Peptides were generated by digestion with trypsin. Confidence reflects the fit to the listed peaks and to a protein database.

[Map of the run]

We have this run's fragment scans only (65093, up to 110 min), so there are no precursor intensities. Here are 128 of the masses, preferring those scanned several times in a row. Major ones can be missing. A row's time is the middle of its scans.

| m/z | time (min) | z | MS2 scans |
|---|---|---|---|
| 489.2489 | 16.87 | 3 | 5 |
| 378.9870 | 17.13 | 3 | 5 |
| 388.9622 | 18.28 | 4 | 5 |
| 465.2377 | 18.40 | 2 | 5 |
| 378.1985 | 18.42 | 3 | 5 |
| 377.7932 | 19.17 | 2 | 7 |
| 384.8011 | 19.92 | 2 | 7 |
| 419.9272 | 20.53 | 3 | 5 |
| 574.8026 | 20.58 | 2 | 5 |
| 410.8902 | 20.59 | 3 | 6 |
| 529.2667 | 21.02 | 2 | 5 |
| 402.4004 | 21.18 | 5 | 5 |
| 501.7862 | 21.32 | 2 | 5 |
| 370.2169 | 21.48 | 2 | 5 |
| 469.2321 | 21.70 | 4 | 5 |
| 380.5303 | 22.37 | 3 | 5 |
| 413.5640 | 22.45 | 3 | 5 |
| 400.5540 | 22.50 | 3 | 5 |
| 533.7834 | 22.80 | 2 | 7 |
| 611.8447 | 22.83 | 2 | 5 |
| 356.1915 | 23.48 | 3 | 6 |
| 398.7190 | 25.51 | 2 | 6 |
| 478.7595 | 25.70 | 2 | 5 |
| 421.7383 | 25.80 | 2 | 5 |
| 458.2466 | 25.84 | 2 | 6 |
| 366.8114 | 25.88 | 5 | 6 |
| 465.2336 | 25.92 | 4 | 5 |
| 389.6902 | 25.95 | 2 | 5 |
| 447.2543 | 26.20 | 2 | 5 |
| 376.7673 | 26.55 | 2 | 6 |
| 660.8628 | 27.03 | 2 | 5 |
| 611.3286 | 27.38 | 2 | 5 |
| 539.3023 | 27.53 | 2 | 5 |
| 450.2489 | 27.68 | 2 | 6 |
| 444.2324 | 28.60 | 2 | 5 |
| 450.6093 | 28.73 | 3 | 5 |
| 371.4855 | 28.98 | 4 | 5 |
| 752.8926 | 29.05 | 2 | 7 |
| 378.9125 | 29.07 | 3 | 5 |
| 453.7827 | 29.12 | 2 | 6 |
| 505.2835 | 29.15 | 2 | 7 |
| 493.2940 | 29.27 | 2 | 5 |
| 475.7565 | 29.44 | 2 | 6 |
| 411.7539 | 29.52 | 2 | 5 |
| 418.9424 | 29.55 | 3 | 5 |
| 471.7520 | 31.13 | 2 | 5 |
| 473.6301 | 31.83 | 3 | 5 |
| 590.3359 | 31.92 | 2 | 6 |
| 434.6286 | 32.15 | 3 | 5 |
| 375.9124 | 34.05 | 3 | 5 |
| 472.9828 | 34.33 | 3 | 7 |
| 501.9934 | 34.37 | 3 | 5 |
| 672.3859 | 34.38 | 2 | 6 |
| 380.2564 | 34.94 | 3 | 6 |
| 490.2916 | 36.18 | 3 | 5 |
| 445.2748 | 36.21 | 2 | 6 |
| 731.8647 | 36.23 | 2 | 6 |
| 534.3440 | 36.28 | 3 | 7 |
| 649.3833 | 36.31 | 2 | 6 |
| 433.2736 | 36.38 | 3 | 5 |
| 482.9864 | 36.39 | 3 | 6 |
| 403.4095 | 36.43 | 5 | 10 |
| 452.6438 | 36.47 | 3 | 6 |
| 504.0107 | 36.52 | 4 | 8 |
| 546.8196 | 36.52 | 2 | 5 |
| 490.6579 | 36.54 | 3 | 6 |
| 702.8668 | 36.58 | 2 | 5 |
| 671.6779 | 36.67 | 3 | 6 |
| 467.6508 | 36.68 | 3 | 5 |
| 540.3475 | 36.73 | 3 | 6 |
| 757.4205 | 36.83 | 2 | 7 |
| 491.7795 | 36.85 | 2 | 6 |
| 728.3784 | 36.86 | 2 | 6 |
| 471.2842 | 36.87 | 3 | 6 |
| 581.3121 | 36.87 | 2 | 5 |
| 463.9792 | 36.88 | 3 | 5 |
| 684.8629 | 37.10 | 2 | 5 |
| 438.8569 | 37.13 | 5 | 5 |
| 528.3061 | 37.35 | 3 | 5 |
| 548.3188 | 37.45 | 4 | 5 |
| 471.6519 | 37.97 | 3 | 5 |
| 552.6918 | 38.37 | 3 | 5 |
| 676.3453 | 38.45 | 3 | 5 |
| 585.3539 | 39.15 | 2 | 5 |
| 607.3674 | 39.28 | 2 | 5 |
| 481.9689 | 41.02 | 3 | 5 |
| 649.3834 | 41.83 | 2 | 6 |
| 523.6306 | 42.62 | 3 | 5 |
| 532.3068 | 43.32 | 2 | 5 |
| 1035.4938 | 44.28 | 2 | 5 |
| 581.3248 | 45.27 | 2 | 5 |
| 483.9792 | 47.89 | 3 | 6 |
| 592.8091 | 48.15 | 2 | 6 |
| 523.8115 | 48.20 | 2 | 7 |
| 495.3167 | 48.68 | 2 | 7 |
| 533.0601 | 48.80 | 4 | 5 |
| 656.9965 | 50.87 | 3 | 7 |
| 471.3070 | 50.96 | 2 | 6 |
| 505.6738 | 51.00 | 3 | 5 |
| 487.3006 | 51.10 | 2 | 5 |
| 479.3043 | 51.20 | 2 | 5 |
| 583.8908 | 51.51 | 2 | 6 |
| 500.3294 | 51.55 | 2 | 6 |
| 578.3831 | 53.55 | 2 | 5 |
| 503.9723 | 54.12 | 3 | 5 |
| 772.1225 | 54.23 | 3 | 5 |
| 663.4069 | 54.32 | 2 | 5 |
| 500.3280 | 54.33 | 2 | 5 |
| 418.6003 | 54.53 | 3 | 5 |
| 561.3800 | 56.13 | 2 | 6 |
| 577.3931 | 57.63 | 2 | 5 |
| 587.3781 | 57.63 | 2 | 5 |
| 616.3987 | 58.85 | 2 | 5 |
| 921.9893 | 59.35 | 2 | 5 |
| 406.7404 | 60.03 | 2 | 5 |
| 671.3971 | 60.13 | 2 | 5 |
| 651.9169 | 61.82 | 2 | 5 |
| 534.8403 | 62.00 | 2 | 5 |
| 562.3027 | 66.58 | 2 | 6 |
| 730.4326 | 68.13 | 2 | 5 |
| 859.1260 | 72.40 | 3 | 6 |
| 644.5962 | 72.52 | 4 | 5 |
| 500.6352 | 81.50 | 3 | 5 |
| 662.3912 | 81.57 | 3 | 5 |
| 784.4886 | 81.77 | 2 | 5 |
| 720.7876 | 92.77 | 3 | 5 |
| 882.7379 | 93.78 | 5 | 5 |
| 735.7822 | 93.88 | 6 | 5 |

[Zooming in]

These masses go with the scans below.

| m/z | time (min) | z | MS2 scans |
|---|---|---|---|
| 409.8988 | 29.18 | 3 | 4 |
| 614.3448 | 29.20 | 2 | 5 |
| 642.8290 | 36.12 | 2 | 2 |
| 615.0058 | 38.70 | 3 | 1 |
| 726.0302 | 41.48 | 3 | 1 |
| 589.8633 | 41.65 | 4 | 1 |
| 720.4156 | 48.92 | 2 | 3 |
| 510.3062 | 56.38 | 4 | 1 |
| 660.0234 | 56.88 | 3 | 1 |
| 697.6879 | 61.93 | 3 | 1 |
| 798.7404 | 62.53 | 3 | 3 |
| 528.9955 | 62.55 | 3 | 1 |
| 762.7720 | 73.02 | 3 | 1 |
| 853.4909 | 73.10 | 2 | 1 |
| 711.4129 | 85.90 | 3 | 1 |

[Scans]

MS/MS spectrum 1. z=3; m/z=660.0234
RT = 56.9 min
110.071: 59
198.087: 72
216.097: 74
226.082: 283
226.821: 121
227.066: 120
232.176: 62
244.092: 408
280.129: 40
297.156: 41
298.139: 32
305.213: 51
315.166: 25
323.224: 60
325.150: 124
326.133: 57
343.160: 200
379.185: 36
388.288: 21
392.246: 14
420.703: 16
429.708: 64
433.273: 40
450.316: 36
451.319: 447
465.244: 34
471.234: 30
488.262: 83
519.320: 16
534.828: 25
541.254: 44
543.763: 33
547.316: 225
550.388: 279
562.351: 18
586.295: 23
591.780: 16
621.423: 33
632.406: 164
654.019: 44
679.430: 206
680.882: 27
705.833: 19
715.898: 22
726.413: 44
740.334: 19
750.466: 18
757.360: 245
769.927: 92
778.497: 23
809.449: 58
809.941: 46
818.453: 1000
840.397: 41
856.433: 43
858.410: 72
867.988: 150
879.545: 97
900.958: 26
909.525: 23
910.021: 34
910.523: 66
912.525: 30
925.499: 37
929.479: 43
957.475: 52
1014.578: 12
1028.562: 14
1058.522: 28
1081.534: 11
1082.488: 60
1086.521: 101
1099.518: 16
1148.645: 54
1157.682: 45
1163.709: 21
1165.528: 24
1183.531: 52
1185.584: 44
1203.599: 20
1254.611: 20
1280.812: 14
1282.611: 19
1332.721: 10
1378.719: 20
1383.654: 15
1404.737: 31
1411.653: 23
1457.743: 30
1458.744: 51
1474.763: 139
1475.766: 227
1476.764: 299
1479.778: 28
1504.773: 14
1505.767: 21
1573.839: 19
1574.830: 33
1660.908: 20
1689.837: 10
Putative peptide: QDVPSFRPGDTVEVK(tmtpro) (confidence 99%)
Assignments: a2 (216.097); b2-H2O (226.082); b2-NH3 (227.066); b2 (244.092); cleaved tag (305.213); a3 (315.166); b3-H2O (325.150); b3-NH3 (326.133); b3 (343.160); y1 (451.319); int. PSFR (488.262); b10-H2O 2+ (541.254); y2 (550.388); b11-H2O 2+ (591.780); prec-H2O 3+ (654.019); y3 (679.430); b13-H2O 2+ (705.833); y10 2+ (726.413); y11 2+ (769.927); y4 (778.497); y12-H2O 2+ (809.449); y12-NH3 2+ (809.941); y12 2+ (818.453); y13 2+ (867.988); y5 (879.545); y14 2+ (925.499); b10-NH3 (1082.488); b10 (1099.518); y8 (1148.645); b11-NH3 (1183.531); b12-NH3 (1282.611); b13-NH3 (1411.653)

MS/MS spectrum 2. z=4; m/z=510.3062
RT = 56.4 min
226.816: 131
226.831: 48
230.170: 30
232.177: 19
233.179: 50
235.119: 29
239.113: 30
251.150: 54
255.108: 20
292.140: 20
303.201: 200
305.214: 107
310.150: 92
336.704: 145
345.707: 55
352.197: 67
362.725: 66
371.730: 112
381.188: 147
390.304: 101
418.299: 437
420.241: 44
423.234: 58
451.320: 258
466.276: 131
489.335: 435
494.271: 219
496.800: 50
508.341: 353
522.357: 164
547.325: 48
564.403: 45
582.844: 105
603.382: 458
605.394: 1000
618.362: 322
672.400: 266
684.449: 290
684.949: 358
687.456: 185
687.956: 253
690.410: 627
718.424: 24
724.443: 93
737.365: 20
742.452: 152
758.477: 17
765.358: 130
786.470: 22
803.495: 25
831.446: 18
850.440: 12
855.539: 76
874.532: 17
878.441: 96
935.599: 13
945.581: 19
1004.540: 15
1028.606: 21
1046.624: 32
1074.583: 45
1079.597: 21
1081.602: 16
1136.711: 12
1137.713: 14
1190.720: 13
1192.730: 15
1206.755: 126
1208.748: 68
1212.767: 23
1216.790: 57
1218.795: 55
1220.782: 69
Putative peptide: (tmtpro)-IANSIAATHLHPGK(tmtpro) (confidence 99%)
Assignments: int. HP (235.119); int. TH (239.113); int. HL (251.150); int. HPG (292.140); y3 2+ (303.201); cleaved tag (305.214); int. ATH (310.150); int. THL (352.197); y4 2+ (371.730); int. AATH (381.188); a1 (390.304); b1 (418.299); int. ATHL (423.234); y1 (451.320); b2 (489.335); y6 2+ (496.800); y2 (508.341); y7 2+ (547.325); y8 2+ (582.844); b3 (603.382); y3 (605.394); y9 2+ (618.362); b4-H2O (672.400); b4 (690.410); y11 2+ (718.424); y4-H2O (724.443); y4 (742.452); b5-NH3 (786.470); b5 (803.495); y5 (855.539); b6 (874.532); b8-H2O (1028.606); b8 (1046.624)

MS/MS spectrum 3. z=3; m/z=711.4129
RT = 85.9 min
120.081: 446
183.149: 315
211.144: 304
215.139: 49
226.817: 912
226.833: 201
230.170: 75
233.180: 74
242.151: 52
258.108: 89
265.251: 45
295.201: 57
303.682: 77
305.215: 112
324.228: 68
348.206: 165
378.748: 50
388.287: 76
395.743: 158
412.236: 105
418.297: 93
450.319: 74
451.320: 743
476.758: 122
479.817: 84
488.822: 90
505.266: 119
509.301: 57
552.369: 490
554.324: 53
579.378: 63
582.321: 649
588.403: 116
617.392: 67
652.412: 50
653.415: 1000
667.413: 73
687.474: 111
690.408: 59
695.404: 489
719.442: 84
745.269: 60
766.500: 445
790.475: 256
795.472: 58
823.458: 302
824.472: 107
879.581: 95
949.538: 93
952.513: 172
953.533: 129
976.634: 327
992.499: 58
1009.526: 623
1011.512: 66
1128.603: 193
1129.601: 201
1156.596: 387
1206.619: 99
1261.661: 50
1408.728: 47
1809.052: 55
Putative peptide: (tmtpro)-YNLQEGFPLLTTK(tmtpro) (confidence 99%)
Assignments: F immonium (120.081); int. PL-CO (183.149); int. PL (211.144); int. LT (215.139); int. LQ (242.151); int. QE (258.108); cleaved tag (305.215); int. PLL (324.228); y1 (451.320); y6-H2O 2+ (479.817); y6 2+ (488.822); y2 (552.369); a2 (554.324); b2 (582.321); y3 (653.415); a3 (667.413); b3 (695.404); y4 (766.500); a4 (795.472); b4 (823.458); y12-NH3 2+ (824.472); y5 (879.581); b5 (952.513); y6 (976.634); b6-NH3 (992.499); b6 (1009.526); a7 (1128.603); a7 M+1 (1129.601); b7 (1156.596)

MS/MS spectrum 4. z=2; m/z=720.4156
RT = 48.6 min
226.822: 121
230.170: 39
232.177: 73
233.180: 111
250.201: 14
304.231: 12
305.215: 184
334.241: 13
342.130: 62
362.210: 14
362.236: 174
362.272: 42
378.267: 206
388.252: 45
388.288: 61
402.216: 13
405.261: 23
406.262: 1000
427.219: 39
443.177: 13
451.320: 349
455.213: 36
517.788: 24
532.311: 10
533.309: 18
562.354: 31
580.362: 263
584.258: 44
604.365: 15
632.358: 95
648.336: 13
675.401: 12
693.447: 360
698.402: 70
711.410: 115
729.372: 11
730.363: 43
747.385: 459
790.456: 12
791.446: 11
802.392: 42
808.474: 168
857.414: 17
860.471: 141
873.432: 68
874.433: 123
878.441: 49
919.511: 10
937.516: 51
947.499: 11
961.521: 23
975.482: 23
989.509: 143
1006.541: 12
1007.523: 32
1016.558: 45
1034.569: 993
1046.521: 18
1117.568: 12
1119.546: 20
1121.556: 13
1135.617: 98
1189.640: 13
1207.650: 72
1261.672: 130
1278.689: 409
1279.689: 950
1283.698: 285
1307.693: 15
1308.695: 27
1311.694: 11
Putative peptide: (tmtpro)-TPEDIEK(tmtpro) (confidence 99%)
Assignments: cleaved tag (305.215); int. PED (342.130); a1 (378.267); b1 (406.262); y1 (451.320); int. PEDI (455.213); y6 2+ (517.788); y2-H2O (562.354); y2 (580.362); int. PEDIE (584.258); a3 (604.365); b3 (632.358); y3 (693.447); prec-H2O 2+ (711.410); b4-H2O (729.372); b4 (747.385); y4-H2O (790.456); y4-NH3 (791.446); y4 (808.474); b5 (860.471); y5-H2O (919.511); y5 (937.516); a6 (961.521); b6 (989.509); y6-H2O (1016.558); y6 (1034.569)

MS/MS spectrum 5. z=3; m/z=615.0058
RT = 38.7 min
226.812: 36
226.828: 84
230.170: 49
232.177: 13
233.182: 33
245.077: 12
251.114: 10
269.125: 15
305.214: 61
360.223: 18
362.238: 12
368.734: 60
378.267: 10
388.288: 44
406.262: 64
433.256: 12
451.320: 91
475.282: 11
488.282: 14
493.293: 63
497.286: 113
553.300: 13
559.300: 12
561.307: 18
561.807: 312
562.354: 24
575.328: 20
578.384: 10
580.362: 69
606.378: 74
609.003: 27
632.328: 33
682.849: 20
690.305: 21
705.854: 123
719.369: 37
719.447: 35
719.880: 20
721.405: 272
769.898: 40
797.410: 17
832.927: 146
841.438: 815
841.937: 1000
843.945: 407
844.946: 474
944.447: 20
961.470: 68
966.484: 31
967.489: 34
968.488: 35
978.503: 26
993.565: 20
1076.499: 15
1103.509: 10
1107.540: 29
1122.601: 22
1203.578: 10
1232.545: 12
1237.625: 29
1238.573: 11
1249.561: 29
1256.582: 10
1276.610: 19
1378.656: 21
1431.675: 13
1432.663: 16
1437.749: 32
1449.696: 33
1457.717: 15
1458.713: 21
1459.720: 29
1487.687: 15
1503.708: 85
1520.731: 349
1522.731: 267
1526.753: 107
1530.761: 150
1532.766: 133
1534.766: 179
Putative peptide: (tmtpro)-TSLDEQEREK(tmtpro) (confidence 99%)
Assignments: cleaved tag (305.214); y3-NH3 2+ (360.223); y3 2+ (368.734); a1 (378.267); b1 (406.262); y4 2+ (433.256); y1 (451.320); b2-H2O (475.282); y5-H2O 2+ (488.282); b2 (493.293); y5 2+ (497.286); y6 2+ (561.807); y2-H2O (562.354); a3 (578.384); y2 (580.362); b3 (606.378); prec-H2O 3+ (609.003); b8 2+ (632.328); b4 (721.405); b6-NH3 (961.470); b6 (978.503); y5 (993.565); b7 (1107.540); y6 (1122.601); y7 (1237.625); y9 (1437.749)

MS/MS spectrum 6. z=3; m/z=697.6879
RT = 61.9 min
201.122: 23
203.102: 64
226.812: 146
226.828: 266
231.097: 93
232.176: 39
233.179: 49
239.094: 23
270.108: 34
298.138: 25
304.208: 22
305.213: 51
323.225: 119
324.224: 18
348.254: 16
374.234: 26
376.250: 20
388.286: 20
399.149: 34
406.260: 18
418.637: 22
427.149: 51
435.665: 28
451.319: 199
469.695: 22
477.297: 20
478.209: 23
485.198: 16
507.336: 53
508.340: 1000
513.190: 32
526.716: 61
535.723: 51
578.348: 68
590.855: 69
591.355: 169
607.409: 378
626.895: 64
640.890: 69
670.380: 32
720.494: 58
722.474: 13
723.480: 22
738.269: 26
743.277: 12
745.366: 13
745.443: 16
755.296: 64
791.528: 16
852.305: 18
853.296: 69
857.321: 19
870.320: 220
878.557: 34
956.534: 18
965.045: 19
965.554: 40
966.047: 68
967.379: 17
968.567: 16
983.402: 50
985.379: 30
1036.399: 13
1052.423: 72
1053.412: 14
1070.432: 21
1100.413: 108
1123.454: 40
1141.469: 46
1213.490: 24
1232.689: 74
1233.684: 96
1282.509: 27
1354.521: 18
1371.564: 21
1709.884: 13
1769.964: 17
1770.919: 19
Putative peptide: TEPGDENNQDISALVGK(tmtpro) (confidence 99%)
Assignments: int. IS (201.122); a2 (203.102); b2 (231.097); int. PGD (270.108); y3 2+ (304.208); cleaved tag (305.213); int. EPGD (399.149); y1 (451.319); y2 (508.340); int. PGDEN (513.190); y3 (607.409); y4 (720.494); b7 (743.277); y5 (791.528); b8 (857.321); y6 (878.557); b9-H2O (967.379); b9 (985.379); b10 (1100.413); b11 (1213.490); b12-H2O (1282.509); b13-NH3 (1354.521); b13 (1371.564)

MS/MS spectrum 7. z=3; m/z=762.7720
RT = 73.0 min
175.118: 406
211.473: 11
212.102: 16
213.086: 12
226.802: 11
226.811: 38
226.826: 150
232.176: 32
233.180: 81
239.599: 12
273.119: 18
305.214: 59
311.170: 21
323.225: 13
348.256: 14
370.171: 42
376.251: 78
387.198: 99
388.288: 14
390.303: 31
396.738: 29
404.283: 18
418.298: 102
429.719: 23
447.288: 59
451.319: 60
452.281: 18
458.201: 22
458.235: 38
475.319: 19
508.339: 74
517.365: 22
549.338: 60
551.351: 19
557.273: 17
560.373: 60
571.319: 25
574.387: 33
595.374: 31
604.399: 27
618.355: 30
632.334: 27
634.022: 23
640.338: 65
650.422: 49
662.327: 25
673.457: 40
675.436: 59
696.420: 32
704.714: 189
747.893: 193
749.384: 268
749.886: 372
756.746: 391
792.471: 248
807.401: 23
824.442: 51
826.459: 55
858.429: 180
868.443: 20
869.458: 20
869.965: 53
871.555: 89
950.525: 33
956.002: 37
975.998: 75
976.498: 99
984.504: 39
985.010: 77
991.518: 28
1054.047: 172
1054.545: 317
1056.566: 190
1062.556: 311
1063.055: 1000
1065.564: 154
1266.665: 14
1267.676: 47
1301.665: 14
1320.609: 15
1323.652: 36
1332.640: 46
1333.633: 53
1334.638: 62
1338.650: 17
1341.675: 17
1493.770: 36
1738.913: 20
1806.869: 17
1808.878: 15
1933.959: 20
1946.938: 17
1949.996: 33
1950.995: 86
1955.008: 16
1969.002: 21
Putative peptide: (tmtpro)-VAVTPVPNVM(ox)VYTSGK(tmtpro) (confidence 90%)
Assignments: cleaved tag (305.214); b1 (404.283); y1 (451.319); b2 (475.319); y2 (508.339); b3 (574.387); y3 (595.374); b4 (675.436); y4 (696.420); b6 (871.555); y9-NH3 (1301.665)

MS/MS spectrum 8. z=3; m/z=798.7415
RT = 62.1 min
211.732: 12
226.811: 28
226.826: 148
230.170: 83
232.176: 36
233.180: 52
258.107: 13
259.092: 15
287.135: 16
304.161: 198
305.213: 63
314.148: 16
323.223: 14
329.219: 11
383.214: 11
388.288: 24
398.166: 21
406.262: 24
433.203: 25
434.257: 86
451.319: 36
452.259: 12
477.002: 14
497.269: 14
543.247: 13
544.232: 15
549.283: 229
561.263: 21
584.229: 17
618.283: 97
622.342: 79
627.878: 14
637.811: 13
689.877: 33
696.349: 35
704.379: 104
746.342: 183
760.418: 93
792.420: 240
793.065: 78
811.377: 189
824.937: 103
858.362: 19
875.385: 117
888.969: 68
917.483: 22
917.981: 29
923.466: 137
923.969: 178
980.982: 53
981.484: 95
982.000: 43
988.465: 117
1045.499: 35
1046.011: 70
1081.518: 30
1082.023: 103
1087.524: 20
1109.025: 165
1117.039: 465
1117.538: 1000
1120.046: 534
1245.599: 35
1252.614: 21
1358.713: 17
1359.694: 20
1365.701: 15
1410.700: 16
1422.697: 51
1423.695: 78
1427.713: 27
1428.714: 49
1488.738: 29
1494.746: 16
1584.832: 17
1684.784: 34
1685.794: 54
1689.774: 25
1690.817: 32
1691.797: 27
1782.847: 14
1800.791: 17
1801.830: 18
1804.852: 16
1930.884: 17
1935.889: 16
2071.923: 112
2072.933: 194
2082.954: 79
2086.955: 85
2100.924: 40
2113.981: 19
Putative peptide: (tmtpro)-EDFDK(tmtpro)YLEQGQEER (confidence 99%)
Assignments: y2-NH3 (287.135); y2 (304.161); cleaved tag (305.213); int. QGQ (314.148); a1 (406.262); y3 (433.203); b1 (434.257); y4-H2O (543.247); y4-NH3 (544.232); b2 (549.283); y4 (561.263); y5 (618.283); b5 2+ (622.342); b3 (696.349); y6 (746.342); b7 2+ (760.418); y10 2+ (792.420); prec-NH3 3+ (793.065); b4 (811.377); b8 2+ (824.937); y7-NH3 (858.362); y7 (875.385); b9 2+ (888.969); b10 2+ (917.483); b10 2+ M+1 (917.981); y12 2+ (923.466); y12 2+ M+1 (923.969); y13 2+ (980.982); y13 2+ M+1 (981.484); y8 (988.465)

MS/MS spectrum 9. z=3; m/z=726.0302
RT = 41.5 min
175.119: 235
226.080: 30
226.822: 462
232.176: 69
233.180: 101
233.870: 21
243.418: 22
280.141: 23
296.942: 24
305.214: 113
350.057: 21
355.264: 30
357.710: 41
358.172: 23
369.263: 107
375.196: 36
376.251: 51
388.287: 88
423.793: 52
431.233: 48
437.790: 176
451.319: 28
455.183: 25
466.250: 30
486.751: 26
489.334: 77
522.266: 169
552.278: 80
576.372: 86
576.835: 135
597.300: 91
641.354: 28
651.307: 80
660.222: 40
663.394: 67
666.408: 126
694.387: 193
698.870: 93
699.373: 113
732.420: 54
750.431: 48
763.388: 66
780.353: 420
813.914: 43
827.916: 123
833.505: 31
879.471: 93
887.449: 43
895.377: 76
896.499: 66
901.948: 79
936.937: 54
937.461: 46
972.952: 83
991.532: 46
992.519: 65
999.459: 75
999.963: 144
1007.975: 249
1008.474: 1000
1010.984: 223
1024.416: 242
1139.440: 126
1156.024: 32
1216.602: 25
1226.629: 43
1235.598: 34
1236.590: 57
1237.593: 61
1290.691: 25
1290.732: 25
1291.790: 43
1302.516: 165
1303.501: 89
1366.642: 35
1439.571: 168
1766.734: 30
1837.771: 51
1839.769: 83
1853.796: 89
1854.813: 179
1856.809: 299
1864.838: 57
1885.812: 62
Putative peptide: (tmtpro)-K(tmtpro)HYDEDEEFAER (confidence 99%)
Assignments: y1 (175.119); cleaved tag (305.214); y3-NH3 (358.172); b1 2+ (369.263); y3 (375.196); b2 2+ (437.790); y4 (522.266); b4 2+ (576.835); b5 2+ (641.354); y5 (651.307); b6 2+ (698.870); b6 2+ M+1 (699.373); b7 2+ (763.388); y6 (780.353); b8 2+ (827.916); y7 (895.377); y8 (1024.416); y9 (1139.440); y10 (1302.516); y11 (1439.571)

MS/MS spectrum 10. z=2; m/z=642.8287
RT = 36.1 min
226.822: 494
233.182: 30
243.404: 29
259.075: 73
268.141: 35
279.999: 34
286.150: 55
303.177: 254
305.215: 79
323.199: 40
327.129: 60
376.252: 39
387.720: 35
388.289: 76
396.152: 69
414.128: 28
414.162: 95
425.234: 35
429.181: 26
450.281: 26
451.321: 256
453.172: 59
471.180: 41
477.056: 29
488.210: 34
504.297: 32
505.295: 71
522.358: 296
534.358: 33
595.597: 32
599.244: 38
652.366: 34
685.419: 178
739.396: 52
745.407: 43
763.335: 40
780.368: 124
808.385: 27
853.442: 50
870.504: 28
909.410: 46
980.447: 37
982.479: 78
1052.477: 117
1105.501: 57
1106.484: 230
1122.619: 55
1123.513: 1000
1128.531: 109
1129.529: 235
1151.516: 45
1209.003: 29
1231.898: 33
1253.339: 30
Putative peptide: (tmtpro)-AEFSGGEQR (confidence 99%)
Assignments: y2-NH3 (286.150); y2 (303.177); cleaved tag (305.215); b1 (376.252); b2 (505.295); b3 (652.366); b4 (739.396); y7-NH3 (763.335); y7 (780.368); b6 (853.442); y8 (909.410); b7 (982.479)

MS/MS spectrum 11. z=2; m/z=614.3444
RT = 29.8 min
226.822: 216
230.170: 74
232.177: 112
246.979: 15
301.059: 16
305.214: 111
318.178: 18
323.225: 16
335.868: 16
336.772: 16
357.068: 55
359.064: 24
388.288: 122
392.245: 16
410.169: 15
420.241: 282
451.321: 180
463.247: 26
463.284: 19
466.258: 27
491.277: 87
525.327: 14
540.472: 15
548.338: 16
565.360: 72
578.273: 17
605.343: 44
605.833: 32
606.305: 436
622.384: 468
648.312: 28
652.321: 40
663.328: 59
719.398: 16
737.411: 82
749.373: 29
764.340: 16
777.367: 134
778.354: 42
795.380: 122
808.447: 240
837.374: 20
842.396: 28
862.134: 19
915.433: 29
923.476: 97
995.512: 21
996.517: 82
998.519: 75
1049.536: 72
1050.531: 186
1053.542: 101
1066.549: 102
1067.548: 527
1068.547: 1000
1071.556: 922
Putative peptide: (tmtpro)-DEGGGGK(tmtpro) (confidence 85%)
Assignments: cleaved tag (305.214); a1 (392.245); b1 (420.241); y1 (451.321); y3-NH3 (548.338); y3 (565.360); prec-H2O 2+ (605.343); prec-NH3 2+ (605.833); b3 (606.305); y4 (622.384); b4 (663.328); a6 (749.373); b6 (777.367); y6 (808.447)

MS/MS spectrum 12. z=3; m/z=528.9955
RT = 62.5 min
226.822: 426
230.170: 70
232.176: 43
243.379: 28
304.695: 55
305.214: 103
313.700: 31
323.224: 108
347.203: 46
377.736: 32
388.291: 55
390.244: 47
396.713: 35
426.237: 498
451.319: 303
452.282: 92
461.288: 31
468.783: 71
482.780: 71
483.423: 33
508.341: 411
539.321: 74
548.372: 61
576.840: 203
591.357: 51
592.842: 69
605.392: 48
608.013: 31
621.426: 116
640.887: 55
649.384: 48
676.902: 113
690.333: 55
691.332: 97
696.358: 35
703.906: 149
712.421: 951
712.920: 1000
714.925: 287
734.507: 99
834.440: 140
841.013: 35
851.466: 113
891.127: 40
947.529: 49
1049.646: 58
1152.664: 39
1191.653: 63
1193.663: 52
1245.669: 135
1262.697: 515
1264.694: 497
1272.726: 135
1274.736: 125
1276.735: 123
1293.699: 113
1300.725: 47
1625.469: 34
Putative peptide: (tmtpro)-FRQN(deam)LLGK(tmtpro) (confidence 70%); else (tmtpro)-FRQ(deam)NLLGK(tmtpro) (confidence 30%)
The doubt is over which residue is modified.
Assignments, taking the likeliest candidate: b2 2+ (304.695); cleaved tag (305.214); b4 2+ (426.237); y1 (451.319); b1 (452.282); b5 2+ (482.780); y2 (508.341); b6 2+ (539.321); b2-NH3 (591.357); y3 (621.426); y4 (734.507); b4-NH3 (834.440); b4 (851.466); b5-NH3 (947.529)

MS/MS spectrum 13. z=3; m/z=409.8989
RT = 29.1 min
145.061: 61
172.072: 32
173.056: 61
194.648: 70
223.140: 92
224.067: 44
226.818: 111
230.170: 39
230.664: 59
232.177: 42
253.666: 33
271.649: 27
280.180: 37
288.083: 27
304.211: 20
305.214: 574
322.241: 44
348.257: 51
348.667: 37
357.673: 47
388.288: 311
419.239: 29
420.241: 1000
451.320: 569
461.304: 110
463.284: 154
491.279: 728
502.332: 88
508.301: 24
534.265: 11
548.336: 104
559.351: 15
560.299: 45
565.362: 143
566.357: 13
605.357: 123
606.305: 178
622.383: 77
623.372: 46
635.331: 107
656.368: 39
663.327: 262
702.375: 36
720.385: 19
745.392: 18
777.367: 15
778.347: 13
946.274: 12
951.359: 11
Same neutral mass as scan 11, at another charge. Shared peaks include that scan's b1, b3, b4, b6, y1, y3 and y4.
Putative peptide: (tmtpro)-DEGGGGK(tmtpro) (confidence 90%)
Assignments: int. GGG (172.072); cleaved tag (305.214); b1 (420.241); y1 (451.320); y3-NH3 (548.336); y3 (565.362); y4-NH3 (605.357); b3 (606.305); y4 (622.383); a4 (635.331); b4 (663.327); b6 (777.367)

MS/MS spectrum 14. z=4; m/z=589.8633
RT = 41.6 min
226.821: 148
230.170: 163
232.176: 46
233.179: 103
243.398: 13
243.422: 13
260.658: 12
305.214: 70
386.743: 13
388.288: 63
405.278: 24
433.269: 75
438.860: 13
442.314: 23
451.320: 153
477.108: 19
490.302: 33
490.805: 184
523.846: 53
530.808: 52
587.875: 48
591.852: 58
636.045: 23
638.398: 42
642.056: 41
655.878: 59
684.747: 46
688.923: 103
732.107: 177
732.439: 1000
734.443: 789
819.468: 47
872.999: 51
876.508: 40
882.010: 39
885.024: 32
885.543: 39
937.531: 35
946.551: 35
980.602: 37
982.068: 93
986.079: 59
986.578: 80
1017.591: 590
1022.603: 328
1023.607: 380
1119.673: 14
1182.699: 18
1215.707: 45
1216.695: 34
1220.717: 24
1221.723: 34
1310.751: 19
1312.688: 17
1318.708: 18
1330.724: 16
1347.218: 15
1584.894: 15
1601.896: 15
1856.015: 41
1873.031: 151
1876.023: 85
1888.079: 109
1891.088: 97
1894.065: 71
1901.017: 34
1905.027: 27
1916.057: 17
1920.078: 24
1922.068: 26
Putative peptide: (tmtpro)-QK(tmtpro)DTTQYK(tmtpro)K(tmtpro) (confidence 99%)
Assignments: cleaved tag (305.214); a1 (405.278); b1 (433.269); y2 2+ (442.314); y1 (451.320); b3 2+ (490.805); y3 2+ (523.846); y4 2+ (587.875); b5 2+ (591.852); b8 3+ (636.045); y5 2+ (638.398); y8 3+ (642.056); b6 2+ (655.878); y6 2+ (688.923); b3 (980.602); b5 (1182.699); b6 (1310.751)

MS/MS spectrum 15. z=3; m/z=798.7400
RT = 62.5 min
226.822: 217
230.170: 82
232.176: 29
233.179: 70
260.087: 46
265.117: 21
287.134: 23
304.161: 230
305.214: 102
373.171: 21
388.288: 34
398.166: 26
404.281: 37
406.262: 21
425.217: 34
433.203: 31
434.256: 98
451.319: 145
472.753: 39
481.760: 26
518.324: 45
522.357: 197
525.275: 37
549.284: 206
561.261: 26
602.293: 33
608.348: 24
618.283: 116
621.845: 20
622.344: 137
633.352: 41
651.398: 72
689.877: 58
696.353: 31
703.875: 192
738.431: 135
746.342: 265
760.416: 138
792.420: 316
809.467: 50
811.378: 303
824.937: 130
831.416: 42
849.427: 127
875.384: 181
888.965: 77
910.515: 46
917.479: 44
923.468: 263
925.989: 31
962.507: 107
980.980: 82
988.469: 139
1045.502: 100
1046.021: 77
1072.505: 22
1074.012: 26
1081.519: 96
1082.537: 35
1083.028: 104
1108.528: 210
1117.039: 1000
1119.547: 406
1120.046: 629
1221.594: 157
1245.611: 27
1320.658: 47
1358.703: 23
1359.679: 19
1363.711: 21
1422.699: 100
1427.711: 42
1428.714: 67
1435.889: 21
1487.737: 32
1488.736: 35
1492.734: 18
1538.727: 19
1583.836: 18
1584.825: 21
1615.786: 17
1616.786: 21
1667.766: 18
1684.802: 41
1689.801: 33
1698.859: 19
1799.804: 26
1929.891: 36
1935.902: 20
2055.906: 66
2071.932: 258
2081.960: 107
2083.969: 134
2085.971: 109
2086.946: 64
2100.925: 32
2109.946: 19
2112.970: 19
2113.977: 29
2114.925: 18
The same precursor as scan 8 and at about the same time. Shared peaks include that scan's y4, y5, y6, y7, y8, y10 2+, y12 2+ and y13 2+.
Putative peptide: (tmtpro)-EDFDK(tmtpro)YLEQGQEER (confidence 99%)
Assignments: y2-NH3 (287.134); y2 (304.161); cleaved tag (305.214); a1 (406.262); y3 (433.203); b1 (434.256); b2 (549.284); y4 (561.261); y5 (618.283); b5 2+ (622.344); b3 (696.353); b6 2+ (703.875); y6 (746.342); b7 2+ (760.416); y10 2+ (792.420); b4 (811.378); b8 2+ (824.937); y7 (875.384); b9 2+ (888.965); b10 2+ (917.479); y12 2+ (923.468); y13 2+ (980.980); y8 (988.469); b12 2+ (1046.021); y10 (1583.836); y11 (1698.859)

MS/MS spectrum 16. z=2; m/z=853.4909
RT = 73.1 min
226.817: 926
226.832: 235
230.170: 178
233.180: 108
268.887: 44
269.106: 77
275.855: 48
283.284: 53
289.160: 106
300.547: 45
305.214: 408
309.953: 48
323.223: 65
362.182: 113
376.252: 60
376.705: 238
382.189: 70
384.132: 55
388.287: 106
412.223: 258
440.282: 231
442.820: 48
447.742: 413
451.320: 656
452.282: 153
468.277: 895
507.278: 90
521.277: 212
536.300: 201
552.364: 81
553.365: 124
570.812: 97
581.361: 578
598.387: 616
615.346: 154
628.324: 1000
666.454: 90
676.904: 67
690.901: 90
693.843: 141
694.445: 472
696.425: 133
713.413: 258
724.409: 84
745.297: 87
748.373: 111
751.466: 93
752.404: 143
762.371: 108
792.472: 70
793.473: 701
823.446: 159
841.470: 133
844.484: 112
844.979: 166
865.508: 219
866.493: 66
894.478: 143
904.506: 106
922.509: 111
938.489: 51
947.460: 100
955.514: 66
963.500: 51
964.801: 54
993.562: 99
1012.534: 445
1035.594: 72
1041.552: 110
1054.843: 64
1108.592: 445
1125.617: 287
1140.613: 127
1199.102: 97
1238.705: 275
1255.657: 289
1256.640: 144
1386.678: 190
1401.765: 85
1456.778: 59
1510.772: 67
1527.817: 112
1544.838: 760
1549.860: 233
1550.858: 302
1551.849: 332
Putative peptide: (tmtpro)-YLLGNQDFK(tmtpro) (confidence 99%)
Assignments: cleaved tag (305.214); a1 (440.282); y1 (451.320); b1 (468.277); a2 (553.365); b2 (581.361); y2 (598.387); a3 (666.454); b3 (694.445); y3 (713.413); b4 (751.466); y4 (841.470); prec-H2O 2+ (844.484); prec-NH3 2+ (844.979); b5 (865.508); y5-NH3 (938.489); y5 (955.514); b6 (993.562); y6 (1012.534); b7 (1108.592); y7 (1125.617); y8 (1238.705); b8 (1255.657)
Further peaks fit a co-eluting peptide: (tmtpro)-FYHAAFVDMHLEPGSTK(tmtpro), charge 3, m/z 853.45; its peaks: y2 (552.364); b2 (615.346); b3 (752.404); y5 (793.473); b5 (894.478); y6 (922.509); y7 (1035.594); b7 (1140.613); b9 (1386.678)

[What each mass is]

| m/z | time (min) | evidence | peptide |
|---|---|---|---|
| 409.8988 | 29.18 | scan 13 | (tmtpro)-DEGGGGK(tmtpro) |
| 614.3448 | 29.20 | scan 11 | (tmtpro)-DEGGGGK(tmtpro) |
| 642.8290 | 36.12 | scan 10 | (tmtpro)-AEFSGGEQR |
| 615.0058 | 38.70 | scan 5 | (tmtpro)-TSLDEQEREK(tmtpro) |
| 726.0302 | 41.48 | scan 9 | (tmtpro)-K(tmtpro)HYDEDEEFAER |
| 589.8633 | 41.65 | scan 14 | (tmtpro)-QK(tmtpro)DTTQYK(tmtpro)K(tmtpro) |
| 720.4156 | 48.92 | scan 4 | (tmtpro)-TPEDIEK(tmtpro) |
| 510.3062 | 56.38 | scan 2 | (tmtpro)-IANSIAATHLHPGK(tmtpro) |
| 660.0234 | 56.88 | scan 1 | QDVPSFRPGDTVEVK(tmtpro) |
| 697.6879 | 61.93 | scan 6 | TEPGDENNQDISALVGK(tmtpro) |
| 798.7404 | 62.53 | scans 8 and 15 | (tmtpro)-EDFDK(tmtpro)YLEQGQEER |
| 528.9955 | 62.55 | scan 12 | (tmtpro)-FRQN(deam)LLGK(tmtpro) (site uncertain) |
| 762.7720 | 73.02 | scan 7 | (tmtpro)-VAVTPVPNVM(ox)VYTSGK(tmtpro) |
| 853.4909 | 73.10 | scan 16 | (tmtpro)-YLLGNQDFK(tmtpro) |
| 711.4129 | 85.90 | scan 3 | (tmtpro)-YNLQEGFPLLTTK(tmtpro) |